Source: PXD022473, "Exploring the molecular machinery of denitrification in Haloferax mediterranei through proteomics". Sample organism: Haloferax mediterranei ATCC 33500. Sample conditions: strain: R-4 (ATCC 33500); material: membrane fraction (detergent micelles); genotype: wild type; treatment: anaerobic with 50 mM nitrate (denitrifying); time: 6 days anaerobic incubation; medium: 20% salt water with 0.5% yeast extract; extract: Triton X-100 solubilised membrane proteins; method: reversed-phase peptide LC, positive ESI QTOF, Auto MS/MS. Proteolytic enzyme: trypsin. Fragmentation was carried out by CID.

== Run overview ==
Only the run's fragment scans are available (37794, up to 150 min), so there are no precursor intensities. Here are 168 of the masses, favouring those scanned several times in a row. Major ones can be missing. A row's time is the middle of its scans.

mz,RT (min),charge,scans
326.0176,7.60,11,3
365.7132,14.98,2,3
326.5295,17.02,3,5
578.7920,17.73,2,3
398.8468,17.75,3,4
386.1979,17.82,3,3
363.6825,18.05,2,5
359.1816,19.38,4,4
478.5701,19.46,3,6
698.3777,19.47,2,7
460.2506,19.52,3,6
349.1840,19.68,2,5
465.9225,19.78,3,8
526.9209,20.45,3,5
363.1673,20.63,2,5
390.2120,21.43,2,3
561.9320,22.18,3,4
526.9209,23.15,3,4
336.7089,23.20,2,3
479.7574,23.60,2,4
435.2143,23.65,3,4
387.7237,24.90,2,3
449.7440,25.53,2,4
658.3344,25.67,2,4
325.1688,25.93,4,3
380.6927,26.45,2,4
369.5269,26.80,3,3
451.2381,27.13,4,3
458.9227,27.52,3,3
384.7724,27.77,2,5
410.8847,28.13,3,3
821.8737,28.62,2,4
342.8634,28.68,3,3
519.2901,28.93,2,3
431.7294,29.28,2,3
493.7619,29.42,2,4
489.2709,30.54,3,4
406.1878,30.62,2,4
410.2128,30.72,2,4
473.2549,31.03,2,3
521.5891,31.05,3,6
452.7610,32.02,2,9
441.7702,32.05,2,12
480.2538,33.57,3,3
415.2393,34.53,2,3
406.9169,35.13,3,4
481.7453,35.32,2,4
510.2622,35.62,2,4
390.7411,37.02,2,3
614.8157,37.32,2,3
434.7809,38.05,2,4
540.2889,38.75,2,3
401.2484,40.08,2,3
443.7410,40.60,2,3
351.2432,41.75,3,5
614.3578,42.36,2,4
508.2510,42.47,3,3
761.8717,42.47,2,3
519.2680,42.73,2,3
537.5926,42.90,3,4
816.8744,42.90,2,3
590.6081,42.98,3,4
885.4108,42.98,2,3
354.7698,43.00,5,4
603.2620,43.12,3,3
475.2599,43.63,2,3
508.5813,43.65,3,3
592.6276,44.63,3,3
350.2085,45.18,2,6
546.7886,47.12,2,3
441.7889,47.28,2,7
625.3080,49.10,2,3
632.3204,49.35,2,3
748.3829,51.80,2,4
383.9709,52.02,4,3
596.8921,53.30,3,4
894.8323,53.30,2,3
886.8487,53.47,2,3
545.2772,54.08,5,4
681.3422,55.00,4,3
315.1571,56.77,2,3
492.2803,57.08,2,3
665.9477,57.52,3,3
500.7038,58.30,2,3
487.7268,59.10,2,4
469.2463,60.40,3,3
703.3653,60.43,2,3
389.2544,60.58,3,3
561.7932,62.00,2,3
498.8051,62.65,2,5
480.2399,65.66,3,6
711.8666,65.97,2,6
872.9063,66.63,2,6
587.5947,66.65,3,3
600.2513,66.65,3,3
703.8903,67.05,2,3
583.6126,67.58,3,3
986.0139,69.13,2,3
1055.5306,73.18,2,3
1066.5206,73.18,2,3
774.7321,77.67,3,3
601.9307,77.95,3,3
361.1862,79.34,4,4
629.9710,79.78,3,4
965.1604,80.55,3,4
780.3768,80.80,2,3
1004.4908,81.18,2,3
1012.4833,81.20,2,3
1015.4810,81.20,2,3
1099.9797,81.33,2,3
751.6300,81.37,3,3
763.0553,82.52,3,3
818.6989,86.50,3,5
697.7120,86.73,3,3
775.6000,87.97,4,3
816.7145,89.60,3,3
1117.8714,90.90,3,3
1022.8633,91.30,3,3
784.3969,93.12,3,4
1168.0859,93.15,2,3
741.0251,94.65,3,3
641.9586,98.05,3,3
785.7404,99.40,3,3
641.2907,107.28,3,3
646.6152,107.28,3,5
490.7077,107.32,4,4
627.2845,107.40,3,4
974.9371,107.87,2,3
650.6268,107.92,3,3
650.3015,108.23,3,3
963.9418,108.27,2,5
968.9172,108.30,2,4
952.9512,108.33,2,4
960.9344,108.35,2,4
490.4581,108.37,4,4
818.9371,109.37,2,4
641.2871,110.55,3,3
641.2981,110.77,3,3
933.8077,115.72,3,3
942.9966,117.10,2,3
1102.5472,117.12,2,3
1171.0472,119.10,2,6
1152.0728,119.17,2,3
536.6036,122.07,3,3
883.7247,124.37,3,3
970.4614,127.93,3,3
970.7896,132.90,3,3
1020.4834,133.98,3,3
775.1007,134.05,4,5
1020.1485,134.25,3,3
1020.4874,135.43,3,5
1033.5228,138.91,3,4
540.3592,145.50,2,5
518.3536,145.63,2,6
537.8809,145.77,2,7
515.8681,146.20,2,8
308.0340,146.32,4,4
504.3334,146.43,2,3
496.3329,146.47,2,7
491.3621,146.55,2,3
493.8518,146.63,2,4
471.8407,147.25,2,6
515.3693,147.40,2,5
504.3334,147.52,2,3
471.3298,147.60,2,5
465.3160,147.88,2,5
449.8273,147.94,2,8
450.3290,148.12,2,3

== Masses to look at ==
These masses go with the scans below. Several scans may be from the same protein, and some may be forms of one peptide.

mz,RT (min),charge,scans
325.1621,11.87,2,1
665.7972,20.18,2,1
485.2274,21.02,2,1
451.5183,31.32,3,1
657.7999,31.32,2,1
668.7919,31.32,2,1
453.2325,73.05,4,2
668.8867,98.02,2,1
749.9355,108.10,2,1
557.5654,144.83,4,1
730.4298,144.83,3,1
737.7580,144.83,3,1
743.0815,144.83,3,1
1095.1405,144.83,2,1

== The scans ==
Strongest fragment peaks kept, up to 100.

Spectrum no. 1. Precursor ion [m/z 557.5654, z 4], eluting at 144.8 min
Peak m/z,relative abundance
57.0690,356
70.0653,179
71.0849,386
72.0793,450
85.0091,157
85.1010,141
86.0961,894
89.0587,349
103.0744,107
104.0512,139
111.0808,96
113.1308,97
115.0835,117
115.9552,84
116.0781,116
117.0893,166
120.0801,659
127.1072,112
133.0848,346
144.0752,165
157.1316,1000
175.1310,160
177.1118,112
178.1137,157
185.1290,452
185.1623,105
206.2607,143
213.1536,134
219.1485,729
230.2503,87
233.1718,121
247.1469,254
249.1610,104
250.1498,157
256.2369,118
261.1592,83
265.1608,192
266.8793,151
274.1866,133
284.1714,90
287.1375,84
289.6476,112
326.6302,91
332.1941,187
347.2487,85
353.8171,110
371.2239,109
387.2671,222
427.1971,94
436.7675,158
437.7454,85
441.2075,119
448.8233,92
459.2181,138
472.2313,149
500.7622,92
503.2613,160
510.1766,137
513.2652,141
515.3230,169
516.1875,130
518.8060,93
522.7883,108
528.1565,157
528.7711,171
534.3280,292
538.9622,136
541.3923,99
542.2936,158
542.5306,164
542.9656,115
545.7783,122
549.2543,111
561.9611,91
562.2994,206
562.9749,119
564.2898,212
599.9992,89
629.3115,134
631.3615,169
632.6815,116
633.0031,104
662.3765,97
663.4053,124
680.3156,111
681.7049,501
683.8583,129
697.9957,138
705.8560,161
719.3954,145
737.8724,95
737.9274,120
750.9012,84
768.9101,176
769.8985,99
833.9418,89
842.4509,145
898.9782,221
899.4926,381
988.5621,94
Proposed sequence: ALFVLFGLVELLFPDQLVR plus a potassium ion in place of a proton (+37.956 Da), site not determined
Probability correct: 55%
From: Uncharacterized protein (HFX_2289, I3R6W6), if the peptide is right
Interpreted peaks: 274.1866 y2 | 387.2671 y3 | 515.3230 y4 | 437.7454 y7++ | 683.8583 y11++ | 768.9101 y13++ | 842.4509 y14++ | 898.9782 y15++ | 185.1290 b2 | 332.1941 b3 | 833.9418 y14-NH3++ | 157.1316 a2 | 70.0653 immonium P | 72.0793 immonium V | 86.0961 immonium L/I | 120.0801 immonium F

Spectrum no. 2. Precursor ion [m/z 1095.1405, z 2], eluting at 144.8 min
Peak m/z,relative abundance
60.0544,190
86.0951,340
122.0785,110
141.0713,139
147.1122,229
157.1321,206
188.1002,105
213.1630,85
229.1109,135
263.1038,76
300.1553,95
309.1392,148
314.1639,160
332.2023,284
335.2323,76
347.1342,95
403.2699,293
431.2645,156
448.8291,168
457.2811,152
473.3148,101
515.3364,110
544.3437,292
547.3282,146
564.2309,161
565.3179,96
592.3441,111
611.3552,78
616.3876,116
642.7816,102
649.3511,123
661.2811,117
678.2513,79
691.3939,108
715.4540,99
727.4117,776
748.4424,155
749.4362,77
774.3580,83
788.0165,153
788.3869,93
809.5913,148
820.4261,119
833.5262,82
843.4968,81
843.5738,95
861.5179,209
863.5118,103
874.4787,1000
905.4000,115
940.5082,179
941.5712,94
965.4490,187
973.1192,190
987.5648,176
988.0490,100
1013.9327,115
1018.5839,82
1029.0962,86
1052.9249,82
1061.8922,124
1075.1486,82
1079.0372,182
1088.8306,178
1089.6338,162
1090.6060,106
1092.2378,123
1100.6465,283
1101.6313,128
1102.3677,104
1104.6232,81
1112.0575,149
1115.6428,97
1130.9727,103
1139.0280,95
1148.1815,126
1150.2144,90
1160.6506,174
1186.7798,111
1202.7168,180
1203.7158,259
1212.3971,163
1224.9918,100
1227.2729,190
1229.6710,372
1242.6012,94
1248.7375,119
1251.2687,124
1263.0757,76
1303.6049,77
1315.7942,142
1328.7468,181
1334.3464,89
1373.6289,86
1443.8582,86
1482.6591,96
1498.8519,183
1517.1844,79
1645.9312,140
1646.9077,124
Proposed sequence: ALFVLFGLVELLFPDQLVR
Probability correct: 99%
From: Uncharacterized protein (HFX_2289, I3R6W6)
Interpreted peaks: 515.3364 y4 | 727.4117 y6 | 874.4787 y7 | 987.5648 y8 | 1100.6465 y9 | 1229.6710 y10 | 1328.7468 y11 | 1498.8519 y13 | 1645.9312 y14 | 332.2023 b3 | 431.2645 b4 | 544.3437 b5 | 748.4424 b7 | 861.5179 b8 | 1089.6338 b10 | 1202.7168 b11 | 1315.7942 b12 | 843.4968 b8-H2O | 157.1321 a2 | 403.2699 a4 | 833.5262 a8 | 473.3148 int. LFVL | 86.0951 immonium L/I | 1203.7158 b11 isotope

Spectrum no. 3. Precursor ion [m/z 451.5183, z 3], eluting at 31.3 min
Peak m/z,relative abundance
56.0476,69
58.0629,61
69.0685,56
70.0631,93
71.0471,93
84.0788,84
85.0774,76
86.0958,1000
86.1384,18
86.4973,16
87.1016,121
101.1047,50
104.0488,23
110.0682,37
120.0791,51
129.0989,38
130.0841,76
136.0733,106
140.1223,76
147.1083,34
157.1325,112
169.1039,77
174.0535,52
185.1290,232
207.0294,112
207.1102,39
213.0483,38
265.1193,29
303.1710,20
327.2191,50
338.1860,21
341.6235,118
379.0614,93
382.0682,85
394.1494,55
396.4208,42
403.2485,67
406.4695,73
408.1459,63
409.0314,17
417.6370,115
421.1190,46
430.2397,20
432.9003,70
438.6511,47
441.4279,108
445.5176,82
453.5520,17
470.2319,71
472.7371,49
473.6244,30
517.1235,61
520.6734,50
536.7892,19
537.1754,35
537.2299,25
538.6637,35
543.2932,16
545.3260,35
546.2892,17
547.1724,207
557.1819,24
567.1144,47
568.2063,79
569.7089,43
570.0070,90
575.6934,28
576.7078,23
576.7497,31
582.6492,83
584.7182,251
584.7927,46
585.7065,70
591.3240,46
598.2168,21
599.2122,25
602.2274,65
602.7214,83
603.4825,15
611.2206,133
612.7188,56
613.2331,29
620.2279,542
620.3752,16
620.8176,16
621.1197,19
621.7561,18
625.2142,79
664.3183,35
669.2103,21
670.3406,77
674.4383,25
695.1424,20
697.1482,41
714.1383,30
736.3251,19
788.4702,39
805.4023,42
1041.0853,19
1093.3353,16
Proposed sequence: no reliable match

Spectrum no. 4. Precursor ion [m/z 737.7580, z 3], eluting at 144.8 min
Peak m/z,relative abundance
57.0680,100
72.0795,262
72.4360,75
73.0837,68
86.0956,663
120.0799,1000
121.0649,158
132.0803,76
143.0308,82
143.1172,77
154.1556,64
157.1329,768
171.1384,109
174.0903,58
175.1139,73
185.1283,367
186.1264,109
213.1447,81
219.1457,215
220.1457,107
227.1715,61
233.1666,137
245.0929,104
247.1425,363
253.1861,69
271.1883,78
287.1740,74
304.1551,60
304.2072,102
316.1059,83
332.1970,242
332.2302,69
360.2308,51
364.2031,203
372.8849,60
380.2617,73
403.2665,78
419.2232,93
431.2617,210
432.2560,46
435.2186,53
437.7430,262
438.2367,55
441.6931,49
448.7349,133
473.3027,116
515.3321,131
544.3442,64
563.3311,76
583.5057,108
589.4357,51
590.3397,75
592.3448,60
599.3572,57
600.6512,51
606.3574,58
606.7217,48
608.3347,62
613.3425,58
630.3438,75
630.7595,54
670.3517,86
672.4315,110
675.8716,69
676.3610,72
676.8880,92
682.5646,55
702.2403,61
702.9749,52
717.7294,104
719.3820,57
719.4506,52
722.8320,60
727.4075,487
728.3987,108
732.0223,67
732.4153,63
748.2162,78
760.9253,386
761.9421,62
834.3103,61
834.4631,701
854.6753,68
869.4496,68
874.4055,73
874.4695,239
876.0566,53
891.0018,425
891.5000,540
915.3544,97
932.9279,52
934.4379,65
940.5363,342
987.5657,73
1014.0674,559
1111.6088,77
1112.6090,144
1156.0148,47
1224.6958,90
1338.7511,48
Relative to scan 2, this peptide measures about 21.99 Da heavier. The peaks in common include scan 2's b3, b4, b5, y4, y6, y7 and y8. Shifted by that mass: that scan's b10 to 1111.6088, b11 to 1224.6958.
Proposed sequence: ALFVLFGLVELLFPDQLVR + a sodium ion in place of a proton (+21.982 Da) (site open)
Probability correct: 90%
From: Uncharacterized protein (HFX_2289, I3R6W6)
Interpreted peaks: 515.3321 y4 | 727.4075 y6 | 364.2031 y6++ | 874.4695 y7 | 437.7430 y7++ | 987.5657 y8 | 675.8716 y11++ | 732.4153 y12++ | 760.9253 y13++ | 834.4631 y14++ | 891.0018 y15++ | 940.5363 y16++ | 1014.0674 y17++ | 185.1283 b2 | 332.1970 b3 | 431.2617 b4 | 544.3442 b5 | 1111.6088 b10 | 1224.6958 b11 | 157.1329 a2 | 304.2072 a3 | 247.1425 int. FV | 360.2308 int. LFV | 72.0795 immonium V | 86.0956 immonium L/I | 120.0799 immonium F | 891.5000 y15++ isotope

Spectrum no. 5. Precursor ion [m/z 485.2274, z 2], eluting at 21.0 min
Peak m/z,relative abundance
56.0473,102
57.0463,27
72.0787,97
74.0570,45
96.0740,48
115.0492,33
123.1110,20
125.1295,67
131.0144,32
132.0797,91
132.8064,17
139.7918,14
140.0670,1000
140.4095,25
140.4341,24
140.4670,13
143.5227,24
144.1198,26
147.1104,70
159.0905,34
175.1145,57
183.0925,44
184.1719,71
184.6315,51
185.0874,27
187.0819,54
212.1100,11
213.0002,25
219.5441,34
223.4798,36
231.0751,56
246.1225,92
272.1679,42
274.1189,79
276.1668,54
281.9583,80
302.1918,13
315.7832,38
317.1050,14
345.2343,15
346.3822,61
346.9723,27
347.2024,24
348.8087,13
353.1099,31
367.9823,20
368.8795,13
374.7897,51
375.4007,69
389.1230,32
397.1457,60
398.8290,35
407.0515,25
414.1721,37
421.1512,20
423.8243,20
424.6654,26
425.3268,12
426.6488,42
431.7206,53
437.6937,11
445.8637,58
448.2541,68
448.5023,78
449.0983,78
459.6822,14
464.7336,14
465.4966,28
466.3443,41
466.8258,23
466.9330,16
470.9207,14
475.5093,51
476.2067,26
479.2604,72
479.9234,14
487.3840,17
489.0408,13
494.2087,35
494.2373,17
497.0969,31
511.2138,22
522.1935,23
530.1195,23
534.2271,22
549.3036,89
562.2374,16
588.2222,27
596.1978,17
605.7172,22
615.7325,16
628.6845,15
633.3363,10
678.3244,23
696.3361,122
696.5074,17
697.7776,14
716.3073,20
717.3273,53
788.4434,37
Proposed sequence: SWM(ox)TTATR
Probability correct: 90%
From: Uncharacterized protein (HFX_2289, I3R6W6)
Interpreted peaks: 276.1668 y2 | 347.2024 y3 | 448.2541 y4 | 549.3036 y5 | 696.3361 y6 | 274.1189 b2 | 421.1512 b3 | 522.1935 b4 | 678.3244 y6-H2O | 246.1225 a2 | 494.2087 a4 | 159.0905 immonium W

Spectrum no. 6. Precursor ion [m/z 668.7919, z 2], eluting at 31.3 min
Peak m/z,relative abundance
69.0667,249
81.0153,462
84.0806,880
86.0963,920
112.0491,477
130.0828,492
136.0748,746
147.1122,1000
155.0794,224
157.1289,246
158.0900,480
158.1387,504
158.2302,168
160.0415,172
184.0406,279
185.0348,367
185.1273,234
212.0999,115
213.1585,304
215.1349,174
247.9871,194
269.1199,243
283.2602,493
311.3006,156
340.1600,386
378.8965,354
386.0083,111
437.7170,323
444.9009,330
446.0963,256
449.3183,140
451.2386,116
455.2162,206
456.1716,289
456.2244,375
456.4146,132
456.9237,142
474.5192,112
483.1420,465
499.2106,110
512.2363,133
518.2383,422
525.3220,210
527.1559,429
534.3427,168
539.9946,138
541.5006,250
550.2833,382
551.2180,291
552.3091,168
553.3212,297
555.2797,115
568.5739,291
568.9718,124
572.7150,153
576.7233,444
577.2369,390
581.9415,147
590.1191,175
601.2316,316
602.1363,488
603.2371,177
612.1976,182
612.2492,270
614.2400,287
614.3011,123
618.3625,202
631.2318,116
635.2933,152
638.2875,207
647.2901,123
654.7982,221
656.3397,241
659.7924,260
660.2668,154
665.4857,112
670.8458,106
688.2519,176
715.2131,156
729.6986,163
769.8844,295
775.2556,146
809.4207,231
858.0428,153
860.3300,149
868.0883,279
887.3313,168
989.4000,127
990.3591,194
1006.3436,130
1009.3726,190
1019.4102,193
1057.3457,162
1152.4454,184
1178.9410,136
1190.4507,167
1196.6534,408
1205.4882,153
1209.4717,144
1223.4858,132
Proposed sequence: IAYEDGSEMTAK, carrying a sodium ion in place of a proton (+21.982 Da) at an undetermined site
Probability correct: 90%
From: Uncharacterized protein (HFX_2289, I3R6W6)
Interpreted peaks: 147.1122 y1 | 989.4000 y9 | 1152.4454 y10 | 576.7233 y10++ | 1223.4858 y11 | 612.2492 y11++ | 185.1273 b2 | 499.2106 b4 | 614.2400 b5 | 887.3313 b8 | 1190.4507 b11 | 1205.4882 y11-H2O | 603.2371 y11-H2O++ | 659.7924 p-H2O++ | 660.2668 p-NH3++ | 84.0806 immonium K-NH3 | 86.0963 immonium L/I | 136.0748 immonium Y

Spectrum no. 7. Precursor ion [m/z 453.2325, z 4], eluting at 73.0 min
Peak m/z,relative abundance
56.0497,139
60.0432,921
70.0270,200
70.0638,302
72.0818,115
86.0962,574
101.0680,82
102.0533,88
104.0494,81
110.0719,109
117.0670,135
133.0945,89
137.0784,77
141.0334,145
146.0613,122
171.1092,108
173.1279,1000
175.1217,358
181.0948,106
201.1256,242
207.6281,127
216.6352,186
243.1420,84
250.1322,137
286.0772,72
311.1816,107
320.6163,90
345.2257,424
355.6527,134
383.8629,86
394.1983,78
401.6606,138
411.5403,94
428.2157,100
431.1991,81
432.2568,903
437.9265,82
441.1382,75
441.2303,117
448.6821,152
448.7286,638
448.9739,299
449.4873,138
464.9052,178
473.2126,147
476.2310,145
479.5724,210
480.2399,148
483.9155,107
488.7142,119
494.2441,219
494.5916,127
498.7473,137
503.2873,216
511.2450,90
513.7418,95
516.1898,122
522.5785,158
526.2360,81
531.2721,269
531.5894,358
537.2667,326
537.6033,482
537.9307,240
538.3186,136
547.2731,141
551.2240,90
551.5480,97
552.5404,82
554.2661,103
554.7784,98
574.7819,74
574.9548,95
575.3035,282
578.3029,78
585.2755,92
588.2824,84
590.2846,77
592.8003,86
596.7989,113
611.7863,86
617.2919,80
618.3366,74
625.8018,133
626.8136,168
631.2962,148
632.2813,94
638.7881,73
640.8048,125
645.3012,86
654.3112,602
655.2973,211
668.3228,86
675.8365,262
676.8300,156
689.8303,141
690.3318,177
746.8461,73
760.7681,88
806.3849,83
Proposed sequence: no confident match

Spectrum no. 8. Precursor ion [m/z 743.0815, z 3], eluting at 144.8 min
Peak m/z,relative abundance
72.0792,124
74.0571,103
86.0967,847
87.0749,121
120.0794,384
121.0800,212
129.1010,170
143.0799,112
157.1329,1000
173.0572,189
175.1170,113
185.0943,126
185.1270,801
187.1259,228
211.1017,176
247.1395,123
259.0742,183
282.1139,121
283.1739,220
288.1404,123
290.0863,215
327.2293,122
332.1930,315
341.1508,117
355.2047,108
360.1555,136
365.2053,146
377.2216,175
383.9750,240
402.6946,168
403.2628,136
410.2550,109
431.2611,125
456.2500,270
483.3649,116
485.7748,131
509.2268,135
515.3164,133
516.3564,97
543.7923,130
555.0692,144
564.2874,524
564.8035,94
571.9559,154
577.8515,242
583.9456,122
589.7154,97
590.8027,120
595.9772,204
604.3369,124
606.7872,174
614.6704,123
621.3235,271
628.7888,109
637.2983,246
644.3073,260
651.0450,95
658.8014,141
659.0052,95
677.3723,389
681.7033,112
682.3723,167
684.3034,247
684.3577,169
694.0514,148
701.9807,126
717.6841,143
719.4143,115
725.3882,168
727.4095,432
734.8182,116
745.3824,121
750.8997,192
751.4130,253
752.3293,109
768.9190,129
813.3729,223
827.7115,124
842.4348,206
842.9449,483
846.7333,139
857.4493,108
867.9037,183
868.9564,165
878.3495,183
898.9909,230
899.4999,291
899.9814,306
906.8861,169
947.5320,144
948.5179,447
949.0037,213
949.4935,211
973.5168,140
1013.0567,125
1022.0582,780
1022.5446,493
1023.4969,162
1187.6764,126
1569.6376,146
Proposed sequence: ALFVLFGLVELLFPDQLVR plus a calcium ion in place of two protons (+37.947 Da), site not determined
Probability correct: 40%
From: Uncharacterized protein (HFX_2289, I3R6W6), if the peptide is right
Interpreted peaks: 175.1170 y1 | 727.4095 y6 | 768.9190 y13++ | 842.4348 y14++ | 898.9909 y15++ | 948.5179 y16++ | 1022.0582 y17++ | 681.7033 y17+++ | 185.1270 b2 | 332.1930 b3 | 431.2611 b4 | 355.2047 y6-H2O++ | 857.4493 y7-NH3 | 485.7748 y8-NH3++ | 1013.0567 y17-H2O++ | 157.1329 a2 | 360.1555 int. FPD | 72.0792 immonium V | 86.0967 immonium L/I | 120.0794 immonium F | 899.4999 y15++ isotope

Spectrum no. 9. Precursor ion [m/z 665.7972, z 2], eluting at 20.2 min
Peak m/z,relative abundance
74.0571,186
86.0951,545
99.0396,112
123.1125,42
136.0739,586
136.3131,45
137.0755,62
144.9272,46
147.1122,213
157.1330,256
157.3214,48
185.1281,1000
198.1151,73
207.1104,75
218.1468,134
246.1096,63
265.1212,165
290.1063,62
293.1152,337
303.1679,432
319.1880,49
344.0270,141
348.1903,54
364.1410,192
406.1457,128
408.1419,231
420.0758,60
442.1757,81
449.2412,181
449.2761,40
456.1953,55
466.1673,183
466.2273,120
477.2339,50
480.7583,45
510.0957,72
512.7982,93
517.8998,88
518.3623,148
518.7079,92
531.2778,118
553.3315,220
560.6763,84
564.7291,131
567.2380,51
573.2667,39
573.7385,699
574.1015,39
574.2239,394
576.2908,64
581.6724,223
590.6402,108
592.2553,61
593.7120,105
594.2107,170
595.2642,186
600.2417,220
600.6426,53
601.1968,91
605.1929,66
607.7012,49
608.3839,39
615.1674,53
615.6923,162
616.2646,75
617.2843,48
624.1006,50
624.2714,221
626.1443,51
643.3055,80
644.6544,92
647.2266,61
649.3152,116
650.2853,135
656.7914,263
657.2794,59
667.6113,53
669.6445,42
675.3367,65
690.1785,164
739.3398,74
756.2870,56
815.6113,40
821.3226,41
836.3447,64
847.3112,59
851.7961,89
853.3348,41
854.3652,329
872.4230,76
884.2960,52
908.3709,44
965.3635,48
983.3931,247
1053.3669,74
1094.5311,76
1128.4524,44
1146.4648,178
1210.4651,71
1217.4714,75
Relative to scan 6, this peptide measures about 5.99 Da lighter. Recurring here: scan 6's b2 and y1. Moved by the same mass, divided by the ion's charge: scan 6's y9 to 983.3931, y10 to 1146.4648, y10++ to 573.7385.
Proposed sequence: IAYEDGSEM(ox)TAK
Probability correct: 99%
From: Uncharacterized protein (HFX_2289, I3R6W6)
Interpreted peaks: 147.1122 y1 | 218.1468 y2 | 466.2273 y4 | 595.2642 y5 | 739.3398 y7 | 854.3652 y8 | 983.3931 y9 | 1146.4648 y10 | 573.7385 y10++ | 185.1281 b2 | 348.1903 b3 | 477.2339 b4 | 592.2553 b5 | 531.2778 y5-CH4SO | 836.3447 y8-H2O | 1128.4524 y10-H2O | 564.7291 y10-H2O++ | 600.2417 y11-H2O++ | 157.1330 a2 | 449.2412 a4 | 656.7914 p-H2O++ | 657.2794 p-NH3++ | 86.0951 immonium L/I | 136.0739 immonium Y | 137.0755 immonium Y isotope

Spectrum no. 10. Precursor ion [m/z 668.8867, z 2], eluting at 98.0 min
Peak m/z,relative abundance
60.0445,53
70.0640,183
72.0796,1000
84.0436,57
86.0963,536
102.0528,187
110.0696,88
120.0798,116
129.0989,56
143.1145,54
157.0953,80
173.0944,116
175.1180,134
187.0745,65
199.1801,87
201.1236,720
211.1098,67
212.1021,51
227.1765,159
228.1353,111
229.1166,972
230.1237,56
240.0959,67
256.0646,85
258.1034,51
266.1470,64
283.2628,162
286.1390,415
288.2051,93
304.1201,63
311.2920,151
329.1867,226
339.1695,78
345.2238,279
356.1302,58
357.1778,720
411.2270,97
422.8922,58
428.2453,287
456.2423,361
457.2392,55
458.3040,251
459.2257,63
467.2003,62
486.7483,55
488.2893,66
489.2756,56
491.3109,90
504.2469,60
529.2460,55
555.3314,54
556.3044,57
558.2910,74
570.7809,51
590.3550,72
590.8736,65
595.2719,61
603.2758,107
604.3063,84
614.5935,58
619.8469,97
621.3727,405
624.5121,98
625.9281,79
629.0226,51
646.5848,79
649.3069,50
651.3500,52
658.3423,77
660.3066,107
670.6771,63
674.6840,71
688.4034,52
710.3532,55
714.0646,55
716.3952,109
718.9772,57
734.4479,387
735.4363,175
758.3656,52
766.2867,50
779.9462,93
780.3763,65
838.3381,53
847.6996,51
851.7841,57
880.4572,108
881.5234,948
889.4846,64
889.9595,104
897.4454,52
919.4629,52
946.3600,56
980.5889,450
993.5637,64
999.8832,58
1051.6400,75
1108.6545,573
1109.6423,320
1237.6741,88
Proposed sequence: VEGAVFLYLGLR
Probability correct: 99%
From: Uncharacterized protein (HFX_2289, I3R6W6)
Interpreted peaks: 175.1180 y1 | 288.2051 y2 | 345.2238 y3 | 458.3040 y4 | 621.3727 y5 | 734.4479 y6 | 881.5234 y7 | 980.5889 y8 | 1051.6400 y9 | 1108.6545 y10 | 1237.6741 y11 | 229.1166 b2 | 286.1390 b3 | 357.1778 b4 | 456.2423 b5 | 716.3952 b7 | 211.1098 b2-H2O | 339.1695 b4-H2O | 201.1236 a2 | 688.4034 a7 | 228.1353 int. GAV | 72.0796 immonium V | 84.0436 immonium E-H2O | 86.0963 immonium L/I | 120.0798 immonium F

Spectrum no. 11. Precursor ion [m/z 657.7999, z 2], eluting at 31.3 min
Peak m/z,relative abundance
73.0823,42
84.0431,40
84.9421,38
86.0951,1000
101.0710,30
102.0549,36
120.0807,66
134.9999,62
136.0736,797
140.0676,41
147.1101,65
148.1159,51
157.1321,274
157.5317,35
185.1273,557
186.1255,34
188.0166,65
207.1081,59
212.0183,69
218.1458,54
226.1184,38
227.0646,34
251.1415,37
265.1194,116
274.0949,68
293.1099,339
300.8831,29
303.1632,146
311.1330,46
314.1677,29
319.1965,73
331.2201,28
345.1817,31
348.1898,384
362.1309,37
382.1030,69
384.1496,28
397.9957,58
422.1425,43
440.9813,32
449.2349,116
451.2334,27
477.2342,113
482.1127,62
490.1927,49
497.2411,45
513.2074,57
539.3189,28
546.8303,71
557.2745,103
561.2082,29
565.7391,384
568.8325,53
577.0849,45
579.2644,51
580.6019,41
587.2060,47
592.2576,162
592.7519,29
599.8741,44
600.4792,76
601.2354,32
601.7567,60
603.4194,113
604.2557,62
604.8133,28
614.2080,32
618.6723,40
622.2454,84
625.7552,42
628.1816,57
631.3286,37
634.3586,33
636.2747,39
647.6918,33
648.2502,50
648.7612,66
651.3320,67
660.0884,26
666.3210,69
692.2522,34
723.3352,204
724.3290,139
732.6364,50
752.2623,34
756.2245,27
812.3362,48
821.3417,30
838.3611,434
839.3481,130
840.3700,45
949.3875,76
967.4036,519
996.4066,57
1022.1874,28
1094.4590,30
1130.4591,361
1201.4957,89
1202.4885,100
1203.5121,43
Against scan 9, the neutral mass is about 15.99 Da lighter. The peaks in common include scan 9's b2, b3, b4, b5, y1 and y2. Moved by the same mass, divided by the ion's charge: scan 9's y7 to 723.3352, y8 to 838.3611, y9 to 967.4036, y10 to 1130.4591, y10++ to 565.7391.
Proposed sequence: IAYEDGSEMTAK
Probability correct: 99%
From: Uncharacterized protein (HFX_2289, I3R6W6)
Interpreted peaks: 147.1101 y1 | 218.1458 y2 | 319.1965 y3 | 666.3210 y6 | 723.3352 y7 | 838.3611 y8 | 967.4036 y9 | 1130.4591 y10 | 565.7391 y10++ | 1201.4957 y11 | 185.1273 b2 | 348.1898 b3 | 477.2342 b4 | 592.2576 b5 | 996.4066 b9 | 821.3417 y8-NH3 | 949.3875 y9-H2O | 592.7519 y11-NH3++ | 157.1321 a2 | 449.2349 a4 | 265.1194 int. YE-CO | 293.1099 int. YE | 84.0431 immonium E-H2O | 86.0951 immonium L/I | 102.0549 immonium E | 136.0736 immonium Y | 1202.4885 y11 isotope

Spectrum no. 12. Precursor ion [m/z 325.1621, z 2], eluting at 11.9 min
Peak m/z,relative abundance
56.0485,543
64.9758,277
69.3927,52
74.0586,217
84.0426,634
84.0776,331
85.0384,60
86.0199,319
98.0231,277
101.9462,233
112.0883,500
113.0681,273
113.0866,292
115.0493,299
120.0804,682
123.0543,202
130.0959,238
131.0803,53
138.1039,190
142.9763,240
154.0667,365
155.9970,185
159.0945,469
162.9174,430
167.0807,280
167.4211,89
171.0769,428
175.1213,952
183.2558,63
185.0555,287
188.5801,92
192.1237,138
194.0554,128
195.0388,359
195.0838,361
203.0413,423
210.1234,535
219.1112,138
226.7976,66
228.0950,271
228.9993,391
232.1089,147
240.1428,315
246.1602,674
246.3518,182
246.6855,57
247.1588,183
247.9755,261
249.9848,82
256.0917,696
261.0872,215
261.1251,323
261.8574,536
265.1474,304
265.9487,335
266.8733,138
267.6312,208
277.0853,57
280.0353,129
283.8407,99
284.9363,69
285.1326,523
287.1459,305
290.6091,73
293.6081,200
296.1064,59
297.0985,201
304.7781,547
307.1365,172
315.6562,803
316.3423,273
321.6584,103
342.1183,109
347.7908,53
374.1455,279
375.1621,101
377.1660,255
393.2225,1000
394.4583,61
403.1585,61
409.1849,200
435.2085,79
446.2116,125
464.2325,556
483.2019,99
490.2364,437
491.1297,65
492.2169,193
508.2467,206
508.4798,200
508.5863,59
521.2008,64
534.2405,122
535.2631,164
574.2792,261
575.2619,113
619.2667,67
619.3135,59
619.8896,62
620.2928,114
Proposed sequence: GGAM(ox)AAR
Probability correct: 25%
From: Phosphoribosylformylglycinamidine synthase subunit PurQ (purL, I3R6S4), if the peptide is right
Interpreted peaks: 175.1213 y1 | 246.1602 y2 | 464.2325 y4 | 535.2631 y5 | 115.0493 b2 | 575.2619 y6-NH3 | 112.0883 immonium R-NH3

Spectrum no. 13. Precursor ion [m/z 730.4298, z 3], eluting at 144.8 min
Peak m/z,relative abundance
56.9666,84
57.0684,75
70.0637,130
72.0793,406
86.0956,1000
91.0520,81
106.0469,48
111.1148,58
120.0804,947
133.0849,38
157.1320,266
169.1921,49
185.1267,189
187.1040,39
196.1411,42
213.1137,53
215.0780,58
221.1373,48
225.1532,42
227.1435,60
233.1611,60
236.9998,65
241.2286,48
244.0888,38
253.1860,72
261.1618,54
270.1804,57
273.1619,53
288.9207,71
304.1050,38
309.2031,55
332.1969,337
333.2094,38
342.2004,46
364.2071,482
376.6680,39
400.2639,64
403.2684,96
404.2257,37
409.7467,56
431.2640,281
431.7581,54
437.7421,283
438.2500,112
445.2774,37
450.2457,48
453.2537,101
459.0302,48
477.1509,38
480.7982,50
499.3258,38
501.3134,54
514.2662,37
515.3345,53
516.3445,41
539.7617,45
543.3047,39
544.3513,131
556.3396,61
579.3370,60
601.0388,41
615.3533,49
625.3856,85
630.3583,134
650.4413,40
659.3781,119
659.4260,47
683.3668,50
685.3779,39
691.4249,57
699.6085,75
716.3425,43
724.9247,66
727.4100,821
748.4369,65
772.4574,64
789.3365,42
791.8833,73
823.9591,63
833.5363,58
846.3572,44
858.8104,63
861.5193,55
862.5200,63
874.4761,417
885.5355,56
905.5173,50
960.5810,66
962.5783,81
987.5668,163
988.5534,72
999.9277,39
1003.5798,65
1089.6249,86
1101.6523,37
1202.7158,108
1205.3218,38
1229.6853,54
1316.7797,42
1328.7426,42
The same neutral mass as scan 2, in a different charge state and at about the same time. Shared peaks include scan 2's b10, b11, y4, y6, y7, y8, y10 and y11.
Proposed sequence: ALFVLFGLVELLFPDQLVR
Probability correct: 99%
From: Uncharacterized protein (HFX_2289, I3R6W6)
Interpreted peaks: 515.3345 y4 | 630.3583 y5 | 727.4100 y6 | 364.2071 y6++ | 874.4761 y7 | 437.7421 y7++ | 987.5668 y8 | 1229.6853 y10 | 615.3533 y10++ | 1328.7426 y11 | 185.1267 b2 | 332.1969 b3 | 431.2640 b4 | 544.3513 b5 | 691.4249 b6 | 748.4369 b7 | 861.5193 b8 | 960.5810 b9 | 1089.6249 b10 | 1202.7158 b11 | 157.1320 a2 | 403.2684 a4 | 270.1804 int. GLV | 342.2004 int. LVE | 70.0637 immonium P | 72.0793 immonium V | 86.0956 immonium L/I | 120.0804 immonium F

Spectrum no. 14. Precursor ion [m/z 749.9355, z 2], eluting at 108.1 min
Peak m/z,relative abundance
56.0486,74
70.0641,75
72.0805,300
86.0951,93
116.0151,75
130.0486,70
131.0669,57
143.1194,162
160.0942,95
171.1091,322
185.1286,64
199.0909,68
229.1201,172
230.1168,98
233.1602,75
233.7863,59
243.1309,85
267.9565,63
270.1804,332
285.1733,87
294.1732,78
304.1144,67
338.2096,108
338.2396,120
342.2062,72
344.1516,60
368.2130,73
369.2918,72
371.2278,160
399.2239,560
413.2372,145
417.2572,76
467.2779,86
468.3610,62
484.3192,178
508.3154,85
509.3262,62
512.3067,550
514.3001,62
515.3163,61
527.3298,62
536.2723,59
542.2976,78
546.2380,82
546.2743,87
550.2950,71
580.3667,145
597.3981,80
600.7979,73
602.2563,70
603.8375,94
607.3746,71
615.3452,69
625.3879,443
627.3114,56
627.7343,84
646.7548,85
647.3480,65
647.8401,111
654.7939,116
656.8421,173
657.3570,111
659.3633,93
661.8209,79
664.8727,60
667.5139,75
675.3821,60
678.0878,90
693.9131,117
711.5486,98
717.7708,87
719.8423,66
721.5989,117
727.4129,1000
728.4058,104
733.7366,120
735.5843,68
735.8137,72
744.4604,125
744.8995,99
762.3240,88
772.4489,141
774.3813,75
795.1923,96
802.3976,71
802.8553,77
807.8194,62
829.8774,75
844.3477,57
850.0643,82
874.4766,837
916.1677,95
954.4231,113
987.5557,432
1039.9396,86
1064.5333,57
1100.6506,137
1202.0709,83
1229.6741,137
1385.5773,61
Against scan 2, this peptide measures about 690.41 Da lighter. Recurring here: scan 2's y6, y7, y8, y9 and y10. Shifted by that mass: scan 2's b10 to 399.2239 (b4 here), b11 to 512.3067 (b5 here), b12 to 625.3879 (b6 here).
Proposed sequence: GLVELLFPDQLVR
Probability correct: 99%
From: Uncharacterized protein (HFX_2289, I3R6W6)
Interpreted peaks: 727.4129 y6 | 874.4766 y7 | 987.5557 y8 | 1100.6506 y9 | 1229.6741 y10 | 615.3452 y10++ | 664.8727 y11++ | 270.1804 b3 | 399.2239 b4 | 512.3067 b5 | 625.3879 b6 | 772.4489 b7 | 607.3746 b6-H2O | 143.1194 a2 | 371.2278 a4 | 597.3981 a6 | 744.4604 a7 | 243.1309 int. EL | 70.0641 immonium P | 72.0805 immonium V | 86.0951 immonium L/I

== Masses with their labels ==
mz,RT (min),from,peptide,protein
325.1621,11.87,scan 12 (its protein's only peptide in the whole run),GGAM(ox)AAR (only a guess),"purL, if the peptide is right (rests on one peptide)"
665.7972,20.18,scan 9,IAYEDGSEM(ox)TAK,Uncharacterized protein (I3R6W6)
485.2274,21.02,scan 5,SWM(ox)TTATR,Uncharacterized protein (I3R6W6)
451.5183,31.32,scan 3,unlabelled,-
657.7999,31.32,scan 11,IAYEDGSEMTAK,Uncharacterized protein (I3R6W6)
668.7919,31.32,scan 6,"IAYEDGSEMTAK, carrying a sodium ion in place of a proton (+21.982 Da) at an undetermined site",Uncharacterized protein (I3R6W6)
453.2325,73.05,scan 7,unlabelled,-
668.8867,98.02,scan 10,VEGAVFLYLGLR,Uncharacterized protein (I3R6W6)
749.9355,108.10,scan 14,GLVELLFPDQLVR,Uncharacterized protein (I3R6W6)
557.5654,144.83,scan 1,"ALFVLFGLVELLFPDQLVR and a potassium ion in place of a proton (+37.956 Da), position not fixed by the fragments (uncertain)","Uncharacterized protein (I3R6W6), if the peptide is right"
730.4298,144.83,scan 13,ALFVLFGLVELLFPDQLVR,Uncharacterized protein (I3R6W6)
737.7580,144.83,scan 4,"ALFVLFGLVELLFPDQLVR and a sodium ion in place of a proton (+21.982 Da), position not fixed by the fragments",Uncharacterized protein (I3R6W6)
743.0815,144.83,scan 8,"ALFVLFGLVELLFPDQLVR and a calcium ion in place of two protons (+37.947 Da), position not fixed by the fragments (only a guess)","Uncharacterized protein (I3R6W6), if the peptide is right"
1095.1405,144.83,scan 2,ALFVLFGLVELLFPDQLVR,Uncharacterized protein (I3R6W6)

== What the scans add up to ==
- Scans 2, 4, 5, 6, 9, 10, 11, 13 and 14: 5 peptides of Uncharacterized protein (HFX_2289, I3R6W6). These scans cover residues 4-22 and 27-58 of its 68 residues. Scans 1 and 8 may belong here too.